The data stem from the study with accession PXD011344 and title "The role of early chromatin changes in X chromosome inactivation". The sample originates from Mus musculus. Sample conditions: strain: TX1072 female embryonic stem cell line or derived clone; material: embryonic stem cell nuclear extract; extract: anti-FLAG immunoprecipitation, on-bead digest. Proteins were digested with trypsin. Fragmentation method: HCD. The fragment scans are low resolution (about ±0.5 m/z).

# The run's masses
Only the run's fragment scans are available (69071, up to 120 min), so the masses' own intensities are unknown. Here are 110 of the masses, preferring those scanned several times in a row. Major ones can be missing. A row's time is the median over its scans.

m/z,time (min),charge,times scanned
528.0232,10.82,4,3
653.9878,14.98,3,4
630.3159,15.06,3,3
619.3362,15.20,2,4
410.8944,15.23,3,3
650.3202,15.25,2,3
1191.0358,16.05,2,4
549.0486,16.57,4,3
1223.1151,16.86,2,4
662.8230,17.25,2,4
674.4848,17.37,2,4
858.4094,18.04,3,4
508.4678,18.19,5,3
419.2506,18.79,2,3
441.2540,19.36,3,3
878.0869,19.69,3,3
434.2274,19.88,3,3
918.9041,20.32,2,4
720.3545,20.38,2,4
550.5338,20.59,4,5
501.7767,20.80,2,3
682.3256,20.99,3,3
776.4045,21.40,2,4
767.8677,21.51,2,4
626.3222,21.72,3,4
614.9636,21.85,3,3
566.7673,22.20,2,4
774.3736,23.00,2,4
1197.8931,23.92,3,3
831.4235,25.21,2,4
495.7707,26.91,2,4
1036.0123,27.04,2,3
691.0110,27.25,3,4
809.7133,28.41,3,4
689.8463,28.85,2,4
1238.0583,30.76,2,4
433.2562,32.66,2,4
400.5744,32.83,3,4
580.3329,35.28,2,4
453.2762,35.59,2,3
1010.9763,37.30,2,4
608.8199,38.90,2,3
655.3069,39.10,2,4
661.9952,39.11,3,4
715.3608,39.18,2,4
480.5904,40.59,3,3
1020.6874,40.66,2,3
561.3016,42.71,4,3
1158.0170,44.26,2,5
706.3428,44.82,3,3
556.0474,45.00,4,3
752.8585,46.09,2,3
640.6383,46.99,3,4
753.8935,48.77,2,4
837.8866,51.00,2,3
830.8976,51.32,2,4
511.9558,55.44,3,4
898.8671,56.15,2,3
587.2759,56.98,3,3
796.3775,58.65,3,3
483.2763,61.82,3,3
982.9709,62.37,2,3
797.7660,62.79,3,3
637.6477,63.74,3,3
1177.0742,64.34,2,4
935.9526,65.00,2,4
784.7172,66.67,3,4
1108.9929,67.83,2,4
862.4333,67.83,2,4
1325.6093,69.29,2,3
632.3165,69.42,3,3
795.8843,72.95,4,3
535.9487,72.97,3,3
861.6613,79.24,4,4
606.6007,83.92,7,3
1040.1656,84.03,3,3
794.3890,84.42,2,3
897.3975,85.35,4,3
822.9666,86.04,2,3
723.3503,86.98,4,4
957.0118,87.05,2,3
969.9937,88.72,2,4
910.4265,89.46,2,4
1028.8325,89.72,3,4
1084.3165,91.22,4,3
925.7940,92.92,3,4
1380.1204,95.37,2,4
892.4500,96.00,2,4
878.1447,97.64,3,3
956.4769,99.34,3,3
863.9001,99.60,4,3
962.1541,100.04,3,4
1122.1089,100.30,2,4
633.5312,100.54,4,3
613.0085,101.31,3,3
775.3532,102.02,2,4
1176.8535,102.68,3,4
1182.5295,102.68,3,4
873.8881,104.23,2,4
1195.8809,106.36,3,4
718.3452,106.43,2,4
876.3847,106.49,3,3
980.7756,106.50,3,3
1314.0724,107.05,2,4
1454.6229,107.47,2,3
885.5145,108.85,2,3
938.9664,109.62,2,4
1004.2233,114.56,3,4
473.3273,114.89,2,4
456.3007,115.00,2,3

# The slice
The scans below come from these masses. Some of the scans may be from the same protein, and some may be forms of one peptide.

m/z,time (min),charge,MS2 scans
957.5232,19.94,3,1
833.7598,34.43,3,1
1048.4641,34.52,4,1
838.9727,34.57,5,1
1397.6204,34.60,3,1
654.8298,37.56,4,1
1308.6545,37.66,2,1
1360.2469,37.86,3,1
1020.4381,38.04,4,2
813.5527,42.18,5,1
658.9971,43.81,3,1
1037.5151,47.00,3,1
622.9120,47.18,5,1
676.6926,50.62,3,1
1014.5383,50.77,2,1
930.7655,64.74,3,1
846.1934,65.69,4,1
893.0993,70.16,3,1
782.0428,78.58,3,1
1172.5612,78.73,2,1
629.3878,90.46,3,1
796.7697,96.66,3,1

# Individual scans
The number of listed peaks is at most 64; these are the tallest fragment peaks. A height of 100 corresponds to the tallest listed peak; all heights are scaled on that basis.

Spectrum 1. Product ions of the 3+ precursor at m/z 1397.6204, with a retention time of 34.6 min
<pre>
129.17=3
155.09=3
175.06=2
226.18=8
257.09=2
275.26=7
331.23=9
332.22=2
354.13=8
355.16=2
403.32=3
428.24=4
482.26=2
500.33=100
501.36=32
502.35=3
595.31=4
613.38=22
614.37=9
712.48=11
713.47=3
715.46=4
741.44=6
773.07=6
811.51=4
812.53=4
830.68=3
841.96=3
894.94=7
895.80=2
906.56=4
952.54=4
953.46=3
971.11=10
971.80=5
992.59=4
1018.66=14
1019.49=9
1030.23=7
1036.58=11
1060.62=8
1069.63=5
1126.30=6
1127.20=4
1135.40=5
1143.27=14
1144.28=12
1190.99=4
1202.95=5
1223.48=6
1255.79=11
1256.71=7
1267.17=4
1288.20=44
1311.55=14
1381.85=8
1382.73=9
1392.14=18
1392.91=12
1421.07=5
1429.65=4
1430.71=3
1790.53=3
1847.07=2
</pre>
Fragment matches:
  500.33 y4
  501.36 y4 13C
  613.38 y5
  1311.55 y35+++
  1255.79 y11
  1036.58 b18++
  712.48 y6
  971.11 b17++
  331.23 b3
  614.37 y5 13C
  1381.85 b24++
  1060.62 y19++
  275.26 y2
  1256.71 y11 13C
  894.94 y16++
  1126.30 y20++
  773.07 y14++
  1069.63 y9
  715.46 y13++
  811.51 y7
  1429.65 y13
  906.56 b16++
  952.54 y17++
  428.24 b4
  841.96 b15++
  713.47 y6 13C
  129.17 y1-H2O
  1430.71 y13 13C
  403.32 y3
  482.26 y4-H2O
Call: KMAPPPKEVEEDSEDEEMSEDEDDSSGEEEVVIPQKK
Conf.: 0.99
Protein: Nucleolin (Ncl, P09405)

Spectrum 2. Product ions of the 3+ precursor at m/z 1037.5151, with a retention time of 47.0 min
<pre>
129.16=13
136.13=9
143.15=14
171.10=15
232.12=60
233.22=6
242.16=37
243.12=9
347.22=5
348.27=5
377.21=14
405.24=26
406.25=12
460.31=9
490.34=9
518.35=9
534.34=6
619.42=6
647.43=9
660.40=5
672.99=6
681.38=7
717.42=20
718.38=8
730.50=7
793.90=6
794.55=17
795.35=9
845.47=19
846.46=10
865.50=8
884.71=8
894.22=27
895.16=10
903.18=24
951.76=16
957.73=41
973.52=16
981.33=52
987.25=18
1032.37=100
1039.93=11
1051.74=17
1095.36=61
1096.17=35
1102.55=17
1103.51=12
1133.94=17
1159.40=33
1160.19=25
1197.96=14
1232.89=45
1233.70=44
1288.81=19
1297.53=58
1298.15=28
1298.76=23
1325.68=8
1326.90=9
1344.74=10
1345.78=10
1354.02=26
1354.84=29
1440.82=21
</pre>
Fragment matches:
  1095.36 y20++
  232.12 y2
  1297.53 y23++
  1232.89 y22++
  242.16 b3
  1159.40 y21++
  894.22 y16++
  1354.02 y24++
  405.24 b4
  903.18 y24+++
  717.42 y7
  845.47 y8
  987.25 y18++
  1133.94 b20++
  1051.74 y19++
  1102.55 y10
  973.52 y9
  951.76 y17++
  171.10 b2
  1197.96 b21++
  143.15 a2
  377.21 a4
  1103.51 y10 13C
  846.46 y8 13C
  1344.74 y12
  647.43 b6
  460.31 y4
  490.34 a5
  518.35 b5
  136.13 immonium Y
  718.38 y7 13C
  865.50 y23+++
  619.42 a6
  672.99 y12++
  793.90 y14++
  660.40 y6
  347.22 y3
Call: GIAYIEFKSEADAEKNLEEKQGAEIDGR
Conf.: 0.99
Protein: Nucleolin (Ncl, P09405)

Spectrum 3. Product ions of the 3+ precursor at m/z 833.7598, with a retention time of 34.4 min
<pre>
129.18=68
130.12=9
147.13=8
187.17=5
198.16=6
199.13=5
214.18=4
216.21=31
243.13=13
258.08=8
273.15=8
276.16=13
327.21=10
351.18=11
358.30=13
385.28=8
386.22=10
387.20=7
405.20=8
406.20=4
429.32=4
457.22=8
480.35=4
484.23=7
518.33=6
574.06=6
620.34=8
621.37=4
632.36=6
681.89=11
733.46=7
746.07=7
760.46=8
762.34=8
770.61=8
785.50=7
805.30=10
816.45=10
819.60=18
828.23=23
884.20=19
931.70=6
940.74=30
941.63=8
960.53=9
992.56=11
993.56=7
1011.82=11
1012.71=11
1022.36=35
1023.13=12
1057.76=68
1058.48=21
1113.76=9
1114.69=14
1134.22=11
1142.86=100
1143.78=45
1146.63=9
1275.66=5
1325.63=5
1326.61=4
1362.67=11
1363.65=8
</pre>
Fragment matches:
  1142.86 y20++
  1057.76 y18++
  129.18 y1-H2O
  1022.36 y17++
  216.21 b2
  940.74 y16++
  1058.48 y9-NH3
  884.20 y15++
  819.60 y14++
  358.30 a4 or b7-H2O++
  276.16 y2
  992.56 b9-NH3
  681.89 y12++ or y17+++
  1362.67 y12
  386.22 b4
  960.53 y8
  1146.63 y10
  770.61 b14++
  273.15 b3
  620.34 b6
  457.22 b5
  258.08 y2-H2O
  405.20 y3
  760.46 y6
  1363.65 y12 13C
  147.13 y1
  993.56 b9-NH3 13C
  733.46 b7
  746.07 y13++
  632.36 y5
  198.16 b2-H2O
  518.33 y4
  574.06 y10++
  931.70 y16-H2O++
  1275.66 y11
  429.32 a5
  621.37 b6 13C
Call: SKGIAYIEFKSEADAEKNLEEK
Conf.: 0.99
Protein: Nucleolin (Ncl, P09405)

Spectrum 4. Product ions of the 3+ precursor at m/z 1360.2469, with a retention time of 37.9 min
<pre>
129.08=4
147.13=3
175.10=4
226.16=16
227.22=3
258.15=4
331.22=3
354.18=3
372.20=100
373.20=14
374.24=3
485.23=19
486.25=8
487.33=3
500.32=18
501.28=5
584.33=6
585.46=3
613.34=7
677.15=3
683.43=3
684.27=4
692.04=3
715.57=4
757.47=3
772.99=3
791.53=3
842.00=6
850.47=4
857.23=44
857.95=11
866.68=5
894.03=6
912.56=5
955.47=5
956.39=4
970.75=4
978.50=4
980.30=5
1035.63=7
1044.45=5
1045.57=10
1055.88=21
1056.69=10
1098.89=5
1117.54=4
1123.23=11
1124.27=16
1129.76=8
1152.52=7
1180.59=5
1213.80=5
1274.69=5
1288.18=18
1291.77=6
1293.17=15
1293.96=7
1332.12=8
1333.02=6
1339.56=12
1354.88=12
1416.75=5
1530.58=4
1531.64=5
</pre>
Fragment matches:
  372.20 y3
  485.23 y4
  373.20 y3 13C
  1332.12 b23++
  486.25 y4 13C
  1152.52 b20++
  584.33 y5
  842.00 b15++
  1274.69 b22++
  1416.75 y13
  1044.45 b18++
  1531.64 y14
  978.50 b9
  258.15 y2-NH3
  683.43 y6
  147.13 y1
  354.18 y3-H2O
  585.46 y5 13C
  331.22 b3
Call: KMAPPPKEVEEDSEDEEM(+15.99)SEDEDDSSGEEEVVIPQK
Conf.: 0.85
Other candidates: another sequence or form, 0.15
Protein: Nucleolin (Ncl, P09405)

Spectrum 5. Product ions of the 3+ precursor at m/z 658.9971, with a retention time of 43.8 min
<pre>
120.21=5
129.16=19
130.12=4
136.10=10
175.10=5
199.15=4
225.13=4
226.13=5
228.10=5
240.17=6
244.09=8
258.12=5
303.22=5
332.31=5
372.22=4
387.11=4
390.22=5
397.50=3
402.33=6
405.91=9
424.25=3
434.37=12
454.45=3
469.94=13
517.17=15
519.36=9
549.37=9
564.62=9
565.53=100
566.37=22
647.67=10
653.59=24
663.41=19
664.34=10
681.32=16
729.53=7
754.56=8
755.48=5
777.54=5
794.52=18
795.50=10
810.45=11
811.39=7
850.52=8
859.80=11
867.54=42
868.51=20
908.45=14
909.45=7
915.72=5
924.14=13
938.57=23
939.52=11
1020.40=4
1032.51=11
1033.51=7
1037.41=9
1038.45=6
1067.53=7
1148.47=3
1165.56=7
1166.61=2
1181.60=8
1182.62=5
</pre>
Fragment matches:
  867.54 y7
  938.57 y8
  868.51 y7 13C
  129.16 y1-H2O
  663.41 y5
  794.52 b6
  681.32 b5
  908.45 b7
  924.14 y15++
  469.94 y8++
  434.37 y7++
  859.80 y14++
  939.52 y8 13C
  810.45 y6
  647.67 y11++ or b11-H2O++
  795.50 b6 13C
  136.10 immonium Y
  664.34 y5 13C
  519.36 b8++
  549.37 y4
  405.91 y6++
  1037.41 b8
  850.52 y7-NH3 or y14-H2O++
  1181.60 y10
  811.39 y6 13C
  1067.53 y9
  909.45 b7 13C
  729.53 y12++
  1165.56 b10
  240.17 b2-H2O
  402.33 y3
  1038.45 b8 13C
  120.21 immonium F
  303.22 y2
  1182.62 y10 13C
  258.12 b2
  387.11 b3
  1148.47 b10-NH3
  1166.61 b10 13C
Call: KEEMYLNEAGFNFVRK
Conf.: 0.99
Protein: Rho GTPase-activating protein 42 (Arhgap42, B2RQE8)

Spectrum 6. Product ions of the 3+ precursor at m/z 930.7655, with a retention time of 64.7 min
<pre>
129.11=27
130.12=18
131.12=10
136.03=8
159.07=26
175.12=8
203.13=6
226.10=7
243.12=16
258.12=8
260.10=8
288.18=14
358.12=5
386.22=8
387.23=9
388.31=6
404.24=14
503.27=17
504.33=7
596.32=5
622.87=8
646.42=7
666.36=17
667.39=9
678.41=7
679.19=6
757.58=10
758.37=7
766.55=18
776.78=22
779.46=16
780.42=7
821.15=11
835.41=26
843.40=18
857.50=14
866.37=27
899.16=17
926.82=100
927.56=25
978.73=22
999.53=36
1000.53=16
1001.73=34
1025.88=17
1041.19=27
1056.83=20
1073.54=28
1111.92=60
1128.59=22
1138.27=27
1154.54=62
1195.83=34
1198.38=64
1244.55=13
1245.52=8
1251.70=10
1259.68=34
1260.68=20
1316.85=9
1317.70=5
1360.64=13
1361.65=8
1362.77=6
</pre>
Fragment matches:
  999.53 y8
  1195.83 y19++
  1259.68 y10 or y20++
  1138.27 y18++
  129.11 y1-H2O
  835.41 b7
  1128.59 y9
  978.73 y16++
  1056.83 y17++
  766.55 b13++
  503.27 y4
  666.36 y5
  1000.53 y8 13C
  779.46 y6
  404.24 y3
  1360.64 y11
  1244.55 b11
  757.58 b13-H2O++
  667.39 y5 13C
  1316.85 y21++
  387.23 y3-NH3
  1361.65 y11 13C
  386.22 y3-H2O
  258.12 y2-H2O
  136.03 immonium Y
  1245.52 b11 13C
  622.87 b11++
  504.33 y4 13C
  780.42 y6 13C
Call: SANQDYRPPSQWTMEGYLYVQEK
Conf.: 0.99
Protein: Rho GTPase-activating protein 42 (Arhgap42, B2RQE8)

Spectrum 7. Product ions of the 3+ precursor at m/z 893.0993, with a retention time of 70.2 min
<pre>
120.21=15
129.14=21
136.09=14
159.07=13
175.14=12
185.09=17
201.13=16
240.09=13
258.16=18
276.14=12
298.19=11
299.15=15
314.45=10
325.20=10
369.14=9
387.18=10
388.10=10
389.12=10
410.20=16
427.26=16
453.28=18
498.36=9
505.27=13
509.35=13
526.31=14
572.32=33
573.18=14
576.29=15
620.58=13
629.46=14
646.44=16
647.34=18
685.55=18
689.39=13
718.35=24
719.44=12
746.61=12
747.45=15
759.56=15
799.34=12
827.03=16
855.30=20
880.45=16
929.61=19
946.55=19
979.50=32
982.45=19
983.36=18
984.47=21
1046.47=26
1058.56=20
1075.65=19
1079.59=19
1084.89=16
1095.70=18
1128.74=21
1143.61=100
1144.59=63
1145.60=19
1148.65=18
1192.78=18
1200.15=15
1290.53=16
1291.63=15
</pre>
Fragment matches:
  1143.61 y11
  1144.59 y11 13C
  572.32 y11++
  1046.47 y10
  718.35 y7
  129.14 y1-H2O
  984.47 b9-H2O
  1128.74 b21-H2O++
  855.30 b8
  1192.78 b22-H2O++
  647.34 y6
  685.55 b12-H2O++
  258.16 y2-H2O
  410.20 b4-NH3
  427.26 b4
  1290.53 y12
  576.29 y5
  299.15 b3
  1291.63 y12 13C
  120.21 immonium F
  526.31 b5
  276.14 y2
  719.44 y7 13C
  387.18 y3-NH3
  498.36 a5
Call: QGIQVNSQFQQEFPSLQAAGDQEK
Conf.: 0.90
Protein: a variant or close relative of Protein PRRC2C (Prrc2c, Q3TLH4)

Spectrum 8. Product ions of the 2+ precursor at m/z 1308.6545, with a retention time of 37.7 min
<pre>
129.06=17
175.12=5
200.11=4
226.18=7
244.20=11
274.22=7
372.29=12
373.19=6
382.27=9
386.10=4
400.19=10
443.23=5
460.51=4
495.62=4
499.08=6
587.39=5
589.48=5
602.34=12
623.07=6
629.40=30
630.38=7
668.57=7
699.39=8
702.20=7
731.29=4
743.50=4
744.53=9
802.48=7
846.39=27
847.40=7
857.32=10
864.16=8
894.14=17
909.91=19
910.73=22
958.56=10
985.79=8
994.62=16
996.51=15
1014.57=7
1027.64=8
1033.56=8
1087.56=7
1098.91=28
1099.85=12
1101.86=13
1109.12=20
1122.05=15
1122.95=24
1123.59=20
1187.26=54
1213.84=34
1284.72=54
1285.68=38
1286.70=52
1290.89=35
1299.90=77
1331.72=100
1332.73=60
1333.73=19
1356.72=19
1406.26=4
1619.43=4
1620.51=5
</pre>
Fragment matches:
  1187.26 b22++
  629.40 y5
  846.39 b8
  1122.95 b21++
  1109.12 y20++
  1356.72 y12
  129.06 y1-H2O
  994.62 b19++
  372.29 y3
  602.34 b6
  244.20 y2
  400.19 b4
  857.32 y7
  958.56 y8
  744.53 y6
  382.27 b4-H2O
  1014.57 b10-H2O
  1087.56 b20++
  847.40 b8 13C
  226.18 y2-H2O
  630.38 y5 13C
  731.29 b7
Call: AAKEAMEDGEIDGNKVTLDWAKPK
Conf.: 0.99
Protein: Nucleolin (Ncl, P09405)

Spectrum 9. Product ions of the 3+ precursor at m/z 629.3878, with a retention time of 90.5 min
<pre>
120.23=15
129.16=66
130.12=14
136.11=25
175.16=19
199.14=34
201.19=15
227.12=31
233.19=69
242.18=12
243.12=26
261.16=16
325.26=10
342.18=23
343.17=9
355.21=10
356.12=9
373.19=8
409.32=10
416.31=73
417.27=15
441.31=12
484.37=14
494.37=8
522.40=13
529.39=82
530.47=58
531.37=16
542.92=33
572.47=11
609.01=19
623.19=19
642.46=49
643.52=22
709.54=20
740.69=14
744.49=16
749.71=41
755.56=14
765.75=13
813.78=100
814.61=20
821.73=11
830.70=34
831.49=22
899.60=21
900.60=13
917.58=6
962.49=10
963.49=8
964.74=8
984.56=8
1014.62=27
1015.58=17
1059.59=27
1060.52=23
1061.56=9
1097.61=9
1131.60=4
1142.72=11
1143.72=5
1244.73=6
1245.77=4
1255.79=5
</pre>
Fragment matches:
  813.78 y15++
  529.39 y5
  416.31 y4
  233.19 a2
  642.46 y6
  749.71 y14++
  542.92 y15+++
  1014.62 y10
  243.12 b2-H2O
  643.52 y6 13C
  899.60 y9
  623.19 b11++
  175.16 y1
  1015.58 y10 13C
  744.49 b6
  261.16 b2
  417.27 y4 13C
  755.56 y7
  900.60 y9 13C
  441.31 y9-H2O++
  1142.72 y11
  494.37 b8++
  1244.73 b11
  1143.72 y11 13C
  1255.79 y12
  1245.77 b11 13C
  1131.60 b10
Call: FIKELLKDGSLLIGALR
Conf.: 0.99
Protein: Rho GTPase-activating protein 42 (Arhgap42, B2RQE8)

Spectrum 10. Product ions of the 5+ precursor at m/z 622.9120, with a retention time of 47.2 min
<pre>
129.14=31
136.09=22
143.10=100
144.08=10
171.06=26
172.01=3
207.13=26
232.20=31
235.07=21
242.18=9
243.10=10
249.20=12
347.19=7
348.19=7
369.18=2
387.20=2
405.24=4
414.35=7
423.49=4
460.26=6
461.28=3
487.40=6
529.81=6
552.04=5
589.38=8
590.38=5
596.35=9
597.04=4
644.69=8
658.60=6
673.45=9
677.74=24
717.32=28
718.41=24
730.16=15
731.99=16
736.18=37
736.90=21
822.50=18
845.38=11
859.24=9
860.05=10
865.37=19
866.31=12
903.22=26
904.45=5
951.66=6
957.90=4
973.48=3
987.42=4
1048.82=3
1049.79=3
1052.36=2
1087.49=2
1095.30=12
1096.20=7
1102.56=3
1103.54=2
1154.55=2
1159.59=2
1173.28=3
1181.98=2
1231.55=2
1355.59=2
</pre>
The same neutral mass as scan 2, in a different charge state and at about the same time. Recurring here: scan 2's y4, y7, y8, y9, y10, y17++, y20++ and y23+++.
Fragment matches:
  143.10 a2
  232.20 y2
  717.32 y7
  171.06 b2
  136.09 immonium Y
  865.37 y23+++
  730.16 y13++
  1095.30 y20++
  845.38 y8
  596.35 y16+++ or b11-H2O++
  242.18 b3
  589.38 y5
  347.19 y3
  658.60 y18+++
  460.26 y4
  951.66 y17++
  529.81 y14+++
  487.40 y9++
  405.24 b4
  973.48 y9
  1102.56 y10
  1231.55 y11
  1103.54 y10 13C
Call: GIAYIEFKSEADAEKNLEEKQGAEIDGR
Conf.: 0.99
Protein: Nucleolin (Ncl, P09405)

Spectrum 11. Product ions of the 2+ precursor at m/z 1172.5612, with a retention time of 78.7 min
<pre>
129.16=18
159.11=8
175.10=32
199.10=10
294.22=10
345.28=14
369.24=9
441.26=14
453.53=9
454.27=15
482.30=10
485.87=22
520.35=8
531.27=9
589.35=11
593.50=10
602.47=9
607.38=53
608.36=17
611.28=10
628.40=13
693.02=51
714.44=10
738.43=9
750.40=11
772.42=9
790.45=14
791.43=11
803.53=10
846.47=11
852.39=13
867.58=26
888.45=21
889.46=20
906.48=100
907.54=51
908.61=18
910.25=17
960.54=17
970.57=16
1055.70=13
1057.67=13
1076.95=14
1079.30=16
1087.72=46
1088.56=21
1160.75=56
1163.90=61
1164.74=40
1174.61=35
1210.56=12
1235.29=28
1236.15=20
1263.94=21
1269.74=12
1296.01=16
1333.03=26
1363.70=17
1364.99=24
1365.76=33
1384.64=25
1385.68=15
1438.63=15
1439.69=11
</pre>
Fragment matches:
  906.48 y7
  1163.90 precursor-H2O++
  607.38 y4
  693.02 y11++
  907.54 y7 13C
  1087.72 y18++
  175.10 y1
  867.58 y14++
  1384.64 y11
  888.45 y7-H2O
  960.54 b9
  608.36 y4 13C
  1385.68 y11 13C
  1438.63 b13
  454.27 a5
  1210.56 b11
  589.35 y4-H2O
  750.40 y12++
  1439.69 b13 13C
  611.28 b6
  482.30 b5
  369.24 b4
Call: GLPTLEFSDSYLDSPDFRER
Conf.: 0.99
Protein: Rho GTPase-activating protein 42 (Arhgap42, B2RQE8)

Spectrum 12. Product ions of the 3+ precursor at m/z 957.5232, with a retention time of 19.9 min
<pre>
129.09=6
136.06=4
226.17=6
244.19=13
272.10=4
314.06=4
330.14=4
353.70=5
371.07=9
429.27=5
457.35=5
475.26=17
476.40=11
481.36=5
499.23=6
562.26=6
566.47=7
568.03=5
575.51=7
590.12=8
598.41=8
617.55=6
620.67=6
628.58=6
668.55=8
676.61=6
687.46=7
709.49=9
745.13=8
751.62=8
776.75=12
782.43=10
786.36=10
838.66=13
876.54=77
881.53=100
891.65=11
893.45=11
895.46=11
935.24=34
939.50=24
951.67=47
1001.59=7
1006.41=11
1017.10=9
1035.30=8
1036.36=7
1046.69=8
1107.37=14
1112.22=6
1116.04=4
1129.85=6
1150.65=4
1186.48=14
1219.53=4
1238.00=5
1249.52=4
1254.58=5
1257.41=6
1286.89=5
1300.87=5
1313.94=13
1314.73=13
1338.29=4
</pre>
Fragment matches:
  881.53 y22+++
  876.54 b22+++
  951.67 precursor-H2O+++
  935.24 b15++
  1186.48 y20++
  838.66 b7 or b21+++
  1313.94 b22++
  244.19 y2
  895.46 y15-H2O++ or y15-NH3++
  786.36 y7
  709.49 b6
  1046.69 b9-NH3
  1001.59 y9
  1257.41 b21++
  499.23 b4
  226.17 y2-H2O
  129.09 y1-H2O
  481.36 b4-H2O
  136.06 immonium Y
Call: IDNRPLEKPYIREEDKSKPGFLPK isolated at M+1
Conf.: 0.35
Other candidates: another sequence or form, 0.65
Protein: Protein PRRC2C (Prrc2c, Q3TLH4), if the peptide is right

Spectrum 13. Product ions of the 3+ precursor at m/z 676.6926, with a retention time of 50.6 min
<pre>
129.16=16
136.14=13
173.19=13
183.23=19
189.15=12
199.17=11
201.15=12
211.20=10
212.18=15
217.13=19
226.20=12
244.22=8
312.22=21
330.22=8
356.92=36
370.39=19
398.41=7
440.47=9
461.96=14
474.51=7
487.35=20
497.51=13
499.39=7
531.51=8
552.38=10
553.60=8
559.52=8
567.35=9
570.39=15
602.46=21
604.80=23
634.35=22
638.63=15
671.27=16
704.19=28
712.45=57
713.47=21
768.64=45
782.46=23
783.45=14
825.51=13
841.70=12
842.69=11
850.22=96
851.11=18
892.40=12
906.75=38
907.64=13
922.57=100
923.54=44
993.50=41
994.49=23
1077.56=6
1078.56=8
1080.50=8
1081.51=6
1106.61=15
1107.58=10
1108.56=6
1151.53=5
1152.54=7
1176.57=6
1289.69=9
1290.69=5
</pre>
Fragment matches:
  922.57 y8
  712.45 y6
  923.54 y8 13C
  993.50 b9
  356.92 y6++
  994.49 b9 13C
  782.46 b7
  713.47 y6 13C
  602.46 b11++
  487.35 y4
  570.39 b5
  1106.61 b10
  461.96 y8++
  783.45 b7 13C
  497.51 b9++
  825.51 y7
  1107.58 b10 13C
  552.38 b5-H2O
  440.47 b8++
  244.22 y2-H2O or y4++
  398.41 b3
  499.39 b4
Call: IFHTAPDPNIPLPQPQSR
Conf.: 0.99
Protein: Rho GTPase-activating protein 42 (Arhgap42, B2RQE8)

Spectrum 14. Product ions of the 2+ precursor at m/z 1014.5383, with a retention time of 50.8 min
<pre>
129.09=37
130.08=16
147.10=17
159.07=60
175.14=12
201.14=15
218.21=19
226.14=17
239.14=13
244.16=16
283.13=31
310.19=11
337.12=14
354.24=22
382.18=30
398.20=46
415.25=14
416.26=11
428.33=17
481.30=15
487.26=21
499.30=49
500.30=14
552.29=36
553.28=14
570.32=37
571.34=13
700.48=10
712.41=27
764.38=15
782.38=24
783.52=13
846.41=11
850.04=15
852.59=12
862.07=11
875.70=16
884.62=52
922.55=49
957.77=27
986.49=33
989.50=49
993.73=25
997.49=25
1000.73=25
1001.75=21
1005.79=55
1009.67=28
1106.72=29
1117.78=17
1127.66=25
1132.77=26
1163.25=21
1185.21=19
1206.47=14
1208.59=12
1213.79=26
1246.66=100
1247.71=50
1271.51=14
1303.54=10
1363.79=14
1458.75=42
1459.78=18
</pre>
The same neutral mass as scan 13, in a different charge state and at about the same time. The peaks in common include that scan's b3, b4, b5, b7, b10, y4, y6 and y8.
Fragment matches:
  1246.66 y11
  1005.79 precursor-H2O++
  884.62 y16++
  1247.71 y11 13C
  922.55 y8
  499.30 b4
  398.20 b3
  1458.75 y13
  570.32 b5
  552.29 b5-H2O
  1106.72 b10
  712.41 y6
  782.38 b7
  487.26 y4
  1459.78 y13 13C
  244.16 y2-H2O or b2-NH3
  764.38 b7-H2O
  481.30 b4-H2O
  500.30 b4 13C
  553.28 b5-H2O 13C
  571.34 b5 13C
  783.52 b7 13C
  175.14 y1
Call: IFHTAPDPNIPLPQPQSR
Conf.: 0.99
Protein: Rho GTPase-activating protein 42 (Arhgap42, B2RQE8)

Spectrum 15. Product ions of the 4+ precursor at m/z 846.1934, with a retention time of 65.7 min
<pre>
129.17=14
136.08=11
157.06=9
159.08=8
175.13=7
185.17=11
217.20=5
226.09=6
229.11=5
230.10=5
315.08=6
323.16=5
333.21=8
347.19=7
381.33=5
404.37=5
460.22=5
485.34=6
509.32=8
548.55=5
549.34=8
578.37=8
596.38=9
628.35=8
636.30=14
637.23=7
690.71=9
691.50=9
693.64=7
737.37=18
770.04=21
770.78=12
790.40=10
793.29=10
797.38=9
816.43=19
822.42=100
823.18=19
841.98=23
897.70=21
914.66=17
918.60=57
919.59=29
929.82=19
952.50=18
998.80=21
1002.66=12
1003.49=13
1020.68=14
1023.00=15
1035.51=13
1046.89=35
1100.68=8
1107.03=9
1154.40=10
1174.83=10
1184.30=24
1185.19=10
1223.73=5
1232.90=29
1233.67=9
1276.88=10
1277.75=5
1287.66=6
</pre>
Fragment matches:
  822.42 b16++ or y24+++
  918.60 b9
  1232.90 y24++
  919.59 b9 13C
  1184.30 y23++
  841.98 precursor-H2O++++
  929.82 y27+++
  737.37 y7
  952.50 y10
  636.30 y6
  790.40 b8 or y8-H2O
  596.38 b6
  157.06 y1-H2O
  578.37 b6-H2O
  159.08 immonium W
  509.32 b5
  549.34 y5
  333.21 y3
  637.23 y6 13C
  175.13 y1
  347.19 b7++
  315.08 y3-H2O
  1223.73 y24-H2O++
Call: KLGPISPPQPPSVSAWNKPLTSFGSATSSEGTR
Conf.: 0.99
Protein: Protein PRRC2C (Prrc2c, Q3TLH4)

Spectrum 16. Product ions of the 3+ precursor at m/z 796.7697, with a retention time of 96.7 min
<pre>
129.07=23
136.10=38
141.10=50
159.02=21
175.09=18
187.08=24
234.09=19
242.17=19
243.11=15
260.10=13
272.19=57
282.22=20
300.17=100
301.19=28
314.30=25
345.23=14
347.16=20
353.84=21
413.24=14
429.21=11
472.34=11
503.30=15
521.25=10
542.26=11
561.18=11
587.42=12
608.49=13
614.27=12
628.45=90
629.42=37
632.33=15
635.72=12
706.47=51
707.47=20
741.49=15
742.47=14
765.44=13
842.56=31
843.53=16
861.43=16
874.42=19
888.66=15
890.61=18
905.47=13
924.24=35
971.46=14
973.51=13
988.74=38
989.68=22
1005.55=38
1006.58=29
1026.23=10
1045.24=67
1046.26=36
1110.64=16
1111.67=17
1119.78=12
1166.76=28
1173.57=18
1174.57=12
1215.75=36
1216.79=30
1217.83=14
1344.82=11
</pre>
Fragment matches:
  300.17 b2
  628.45 y6
  1045.24 y19++
  272.19 a2
  988.74 y18++
  1005.55 y9
  136.10 immonium Y
  629.42 y6 13C
  1215.75 y11
  924.24 y17++
  842.56 y8
  1216.79 y11 13C
  1006.58 y9 13C
  129.07 y1-H2O
  159.02 immonium W
  282.22 b2-H2O
  347.16 y3
  234.09 y2
  1173.57 b10
  843.53 y8 13C
  888.66 y16++
  741.49 y7
  503.30 y9++
  413.24 b3
  608.49 y11++
  1174.57 b10 13C
  635.72 b11++
  587.42 b10++
  1344.82 y12
  542.26 b4
Call: LWLEAMDGKEPIYTLPAIISK
Conf.: 0.99
Protein: Rho GTPase-activating protein 42 (Arhgap42, B2RQE8)

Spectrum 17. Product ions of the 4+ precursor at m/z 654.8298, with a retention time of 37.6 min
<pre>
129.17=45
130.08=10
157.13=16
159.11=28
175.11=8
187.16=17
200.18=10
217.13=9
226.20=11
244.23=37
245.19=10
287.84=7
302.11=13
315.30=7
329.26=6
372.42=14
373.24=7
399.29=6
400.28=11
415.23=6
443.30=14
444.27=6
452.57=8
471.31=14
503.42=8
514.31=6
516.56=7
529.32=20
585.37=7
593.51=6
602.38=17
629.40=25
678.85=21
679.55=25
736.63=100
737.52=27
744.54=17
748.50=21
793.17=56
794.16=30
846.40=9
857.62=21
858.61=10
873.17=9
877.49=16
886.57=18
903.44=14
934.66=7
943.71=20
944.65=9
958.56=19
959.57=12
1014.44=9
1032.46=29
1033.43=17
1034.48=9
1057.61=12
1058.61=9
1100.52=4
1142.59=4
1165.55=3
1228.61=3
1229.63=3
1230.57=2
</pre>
Same neutral mass as scan 8, at another charge and at about the same time. The peaks in common include that scan's b4, b6, b8, y2, y3, y5, y6 and y8.
Fragment matches:
  736.63 y13++
  793.17 y14++
  129.17 y1-H2O
  244.23 y2
  1032.46 b10
  159.11 immonium W
  629.40 y5
  678.85 y12++
  857.62 y7 or y15++
  943.71 y17++
  529.32 y9++ or y14+++
  958.56 y8
  744.54 y6
  602.38 b6
  1033.43 b10 13C
  471.31 b5
  372.42 y3
  443.30 y4 or a5
  903.44 b9
  959.57 y8 13C
  1057.61 y9
  226.20 y2-H2O
  400.28 b4
  846.40 b8
  1014.44 b10-H2O
  1058.61 y9 13C
  315.30 y5++
  934.66 y17-H2O++
  585.37 b6-NH3
  593.51 y10++
  1228.61 y22-H2O++
Call: AAKEAMEDGEIDGNKVTLDWAKPK
Conf.: 0.99
Protein: Nucleolin (Ncl, P09405)

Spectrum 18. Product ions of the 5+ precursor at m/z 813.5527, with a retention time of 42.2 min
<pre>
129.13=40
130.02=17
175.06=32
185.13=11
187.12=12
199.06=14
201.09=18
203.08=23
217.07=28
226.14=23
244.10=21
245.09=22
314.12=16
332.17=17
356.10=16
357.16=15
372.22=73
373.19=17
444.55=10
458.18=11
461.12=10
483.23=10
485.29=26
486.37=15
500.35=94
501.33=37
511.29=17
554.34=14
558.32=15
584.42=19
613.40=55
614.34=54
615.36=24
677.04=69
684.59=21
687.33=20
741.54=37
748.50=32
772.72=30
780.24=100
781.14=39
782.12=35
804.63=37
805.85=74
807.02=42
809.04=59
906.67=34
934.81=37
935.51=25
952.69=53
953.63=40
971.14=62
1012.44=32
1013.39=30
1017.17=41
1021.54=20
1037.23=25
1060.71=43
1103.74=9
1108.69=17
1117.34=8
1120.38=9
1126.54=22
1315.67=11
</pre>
Fragment matches:
  500.35 y4
  613.40 y5
  952.69 y17++
  1060.71 y19++
  1017.17 y18++
  129.13 y1-H2O
  501.33 y4 13C
  175.06 a2
  203.08 b2
  1108.69 b10
  185.13 b2-H2O
  483.23 y4-NH3
Call: MAPPPKEVEEDSEDEEMSEDEDDSSGEEEVVIPQKK isolated at M+1
Conf.: 0.85
Other candidates: another sequence or form, 0.15
Protein: Nucleolin (Ncl, P09405)

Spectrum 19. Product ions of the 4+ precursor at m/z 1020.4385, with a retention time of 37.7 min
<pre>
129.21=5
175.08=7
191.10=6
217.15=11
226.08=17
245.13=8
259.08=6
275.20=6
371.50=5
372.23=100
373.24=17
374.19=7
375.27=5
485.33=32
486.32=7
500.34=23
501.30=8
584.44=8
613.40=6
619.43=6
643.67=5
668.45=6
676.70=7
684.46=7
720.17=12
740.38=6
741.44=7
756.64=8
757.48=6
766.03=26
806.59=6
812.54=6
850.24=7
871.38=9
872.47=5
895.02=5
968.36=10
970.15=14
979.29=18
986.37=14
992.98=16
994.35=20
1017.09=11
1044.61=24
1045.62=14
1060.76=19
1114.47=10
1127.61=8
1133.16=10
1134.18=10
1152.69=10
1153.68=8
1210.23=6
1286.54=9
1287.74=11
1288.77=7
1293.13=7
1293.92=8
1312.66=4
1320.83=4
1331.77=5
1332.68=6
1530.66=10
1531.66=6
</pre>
The same neutral mass as scan 4, at another charge and at about the same time. A modification may sit on another residue here, which would move the fragments between the two sites. Shared peaks include that scan's b18++, b20++, y3, y4 and y5.
Fragment matches:
  372.23 y3
  485.33 y4
  1044.61 b18++
  994.35 b9
  373.24 y3 13C
  1152.69 b20++
  584.44 y5
  1127.61 y10
  486.32 y4 13C
  684.46 b12++
  259.08 b2-NH3
  1210.23 b21++
  275.20 y2
  812.54 y7
Call: KM(+15.99)APPPKEVEEDSEDEEMSEDEDDSSGEEEVVIPQK
Conf.: 0.98
Protein: Nucleolin (Ncl, P09405)

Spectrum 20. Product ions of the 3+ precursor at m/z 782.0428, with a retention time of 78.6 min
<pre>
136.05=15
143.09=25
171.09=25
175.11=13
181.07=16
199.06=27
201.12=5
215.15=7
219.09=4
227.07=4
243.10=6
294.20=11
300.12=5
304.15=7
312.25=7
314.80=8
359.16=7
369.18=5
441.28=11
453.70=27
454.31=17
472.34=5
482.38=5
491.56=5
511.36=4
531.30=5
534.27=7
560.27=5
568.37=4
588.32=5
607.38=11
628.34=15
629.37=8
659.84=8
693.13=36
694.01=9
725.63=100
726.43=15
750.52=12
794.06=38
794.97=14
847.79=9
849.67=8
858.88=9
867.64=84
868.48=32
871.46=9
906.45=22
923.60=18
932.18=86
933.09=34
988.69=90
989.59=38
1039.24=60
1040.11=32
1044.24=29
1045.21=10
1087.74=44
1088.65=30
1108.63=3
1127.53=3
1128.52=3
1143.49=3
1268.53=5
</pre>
The same neutral mass as scan 11, in a different charge state and at about the same time. Recurring here: that scan's b4, b5, y1, y4, y7, y12++, y14++ and y18++.
Fragment matches:
  725.63 y18+++
  988.69 y16++
  932.18 y15++
  867.64 y14++
  1039.24 y17++
  1087.74 y18++
  794.06 y13++
  693.13 y11++ or y17+++
  453.70 y7++
  171.09 b2
  143.09 a2
  906.45 y7
  136.05 immonium Y
  175.11 y1
  750.52 y12++
  607.38 y4
  858.88 y14-NH3++ or y14-H2O++
  304.15 y2
  369.18 b4
  482.38 b5
  511.36 y8++
Call: GLPTLEFSDSYLDSPDFRER
Conf.: 0.99
Protein: Rho GTPase-activating protein 42 (Arhgap42, B2RQE8)

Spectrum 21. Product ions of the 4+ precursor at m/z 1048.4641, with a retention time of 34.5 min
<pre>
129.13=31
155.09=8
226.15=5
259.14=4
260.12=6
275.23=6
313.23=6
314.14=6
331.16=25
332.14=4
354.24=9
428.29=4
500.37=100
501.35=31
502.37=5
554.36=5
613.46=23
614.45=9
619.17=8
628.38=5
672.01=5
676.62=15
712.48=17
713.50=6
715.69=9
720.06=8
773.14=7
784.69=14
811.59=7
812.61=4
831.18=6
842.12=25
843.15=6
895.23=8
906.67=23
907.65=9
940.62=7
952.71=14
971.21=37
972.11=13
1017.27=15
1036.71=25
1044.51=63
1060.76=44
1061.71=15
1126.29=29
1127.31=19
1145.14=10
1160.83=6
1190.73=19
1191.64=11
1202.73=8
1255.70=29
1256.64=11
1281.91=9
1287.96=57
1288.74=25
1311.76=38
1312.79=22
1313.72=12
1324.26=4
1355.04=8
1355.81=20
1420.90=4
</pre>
Same neutral mass as scan 1, in a different charge state and at about the same time. The peaks in common include scan 1's y7, y11, y13++, y14++, y16++, y17++, y19++ and y20++.
Fragment matches:
  500.37 y4
  1287.96 y34+++
  1060.76 y19++
  971.21 b17++
  129.13 y1-H2O
  501.35 y4 13C
  1255.70 y11
  1126.29 y20++
  842.12 b15++
  331.16 b3
  1036.71 b18++
  906.67 b16++
  613.46 y5
  1190.73 y21++
  712.48 y6
  676.62 b12++
  1017.27 y18++
  952.71 y17++
  784.69 b14++
  1256.64 y11 13C
  614.45 y5 13C
  715.69 y13++
  619.17 b11++
  895.23 y16++
  720.06 b13++
  1355.04 y36+++
  940.62 y8
  811.59 y7
  773.14 y14++
  313.23 b3-H2O
  275.23 y2
  713.50 y6 13C
  260.12 b2
  554.36 b10++
  628.38 y11++
  672.01 y12++
  812.61 y7 13C
  1324.26 b23++
  1420.90 y25++
  428.29 b4
Call: KMAPPPKEVEEDSEDEEMSEDEDDSSGEEEVVIPQKK
Conf.: 0.99
Protein: Nucleolin (Ncl, P09405)

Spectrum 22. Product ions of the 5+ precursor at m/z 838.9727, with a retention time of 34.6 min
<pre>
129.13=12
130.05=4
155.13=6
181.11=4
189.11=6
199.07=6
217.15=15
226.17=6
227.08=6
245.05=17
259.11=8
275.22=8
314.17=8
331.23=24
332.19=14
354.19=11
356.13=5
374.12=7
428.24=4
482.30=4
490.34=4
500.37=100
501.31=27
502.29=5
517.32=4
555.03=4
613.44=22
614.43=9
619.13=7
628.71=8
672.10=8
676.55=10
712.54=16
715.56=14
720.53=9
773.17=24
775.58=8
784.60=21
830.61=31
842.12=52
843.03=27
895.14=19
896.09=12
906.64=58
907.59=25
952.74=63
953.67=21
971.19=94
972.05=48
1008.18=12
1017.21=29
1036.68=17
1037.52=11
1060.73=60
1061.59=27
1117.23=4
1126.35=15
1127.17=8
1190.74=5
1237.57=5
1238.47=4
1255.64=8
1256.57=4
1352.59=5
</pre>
The same neutral mass as scan 21, in a different charge state and at about the same time. Recurring here: scan 21's y12++, y13++, y14++, y16++, y17++, y18++, y19++ and y20++.
Fragment matches:
  500.37 y4
  971.19 b17++
  952.74 y17++
  1060.73 y19++
  906.64 b16++
  842.12 b15++
  830.61 y15++
  1017.21 y18++
  501.31 y4 13C
  773.17 y14++
  331.23 b3
  613.44 y5
  784.60 b14++
  895.14 y16++
  1036.68 b18++
  712.54 y6
  1126.35 y20++
  715.56 y13++
  129.13 y1-H2O
  1008.18 y18-H2O++
  676.55 b12++
  614.43 y5 13C
  314.17 b3-NH3
  672.10 y12++
  275.22 y2
  619.13 b11++
  1117.23 y20-H2O++
  428.24 b4
  482.30 y4-H2O
Call: KMAPPPKEVEEDSEDEEMSEDEDDSSGEEEVVIPQKK
Conf.: 0.99
Protein: Nucleolin (Ncl, P09405)

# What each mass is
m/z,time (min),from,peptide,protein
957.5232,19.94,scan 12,IDNRPLEKPYIREEDKSKPGFLPK isolated at M+1 (only a guess),"Prrc2c, if the peptide is right"
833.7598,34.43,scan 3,SKGIAYIEFKSEADAEKNLEEK,Ncl
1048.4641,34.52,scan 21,KMAPPPKEVEEDSEDEEMSEDEDDSSGEEEVVIPQKK,Ncl
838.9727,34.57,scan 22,KMAPPPKEVEEDSEDEEMSEDEDDSSGEEEVVIPQKK,Ncl
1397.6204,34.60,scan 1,KMAPPPKEVEEDSEDEEMSEDEDDSSGEEEVVIPQKK,Ncl
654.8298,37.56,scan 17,AAKEAMEDGEIDGNKVTLDWAKPK,Ncl
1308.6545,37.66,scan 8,AAKEAMEDGEIDGNKVTLDWAKPK,Ncl
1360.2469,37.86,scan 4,KMAPPPKEVEEDSEDEEM(+15.99)SEDEDDSSGEEEVVIPQK,Ncl
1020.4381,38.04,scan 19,KM(+15.99)APPPKEVEEDSEDEEMSEDEDDSSGEEEVVIPQK,Ncl
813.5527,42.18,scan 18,MAPPPKEVEEDSEDEEMSEDEDDSSGEEEVVIPQKK isolated at M+1,Ncl
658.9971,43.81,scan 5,KEEMYLNEAGFNFVRK,Arhgap42
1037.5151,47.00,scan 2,GIAYIEFKSEADAEKNLEEKQGAEIDGR,Ncl
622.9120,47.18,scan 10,GIAYIEFKSEADAEKNLEEKQGAEIDGR,Ncl
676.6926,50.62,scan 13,IFHTAPDPNIPLPQPQSR,Arhgap42
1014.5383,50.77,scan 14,IFHTAPDPNIPLPQPQSR,Arhgap42
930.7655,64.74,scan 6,SANQDYRPPSQWTMEGYLYVQEK,Arhgap42
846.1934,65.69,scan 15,KLGPISPPQPPSVSAWNKPLTSFGSATSSEGTR,Prrc2c
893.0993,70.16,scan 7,QGIQVNSQFQQEFPSLQAAGDQEK,a variant or close relative of Prrc2c
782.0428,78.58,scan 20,GLPTLEFSDSYLDSPDFRER,Arhgap42
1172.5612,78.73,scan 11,GLPTLEFSDSYLDSPDFRER,Arhgap42
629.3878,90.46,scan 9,FIKELLKDGSLLIGALR,Arhgap42
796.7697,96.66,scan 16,LWLEAMDGKEPIYTLPAIISK,Arhgap42

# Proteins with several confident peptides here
- Scans 1, 2, 3, 4, 8, 10, 17, 18, 19, 21 and 22: 6 peptides of Nucleolin (Ncl, P09405). These scans cover residues 16-52, 430-459 and 622-645 of its 707 residues.
- Scans 5, 6, 9, 11, 13, 14, 16 and 20: 6 peptides of Rho GTPase-activating protein 42 (Arhgap42, B2RQE8). These scans cover residues 2-21, 35-51, 221-243, 330-366 and 537-554 of its 841 residues.
- Scans 7 and 15: 2 peptides of Protein PRRC2C (Prrc2c, Q3TLH4) or of its close relatives. Scan 12 may belong here too.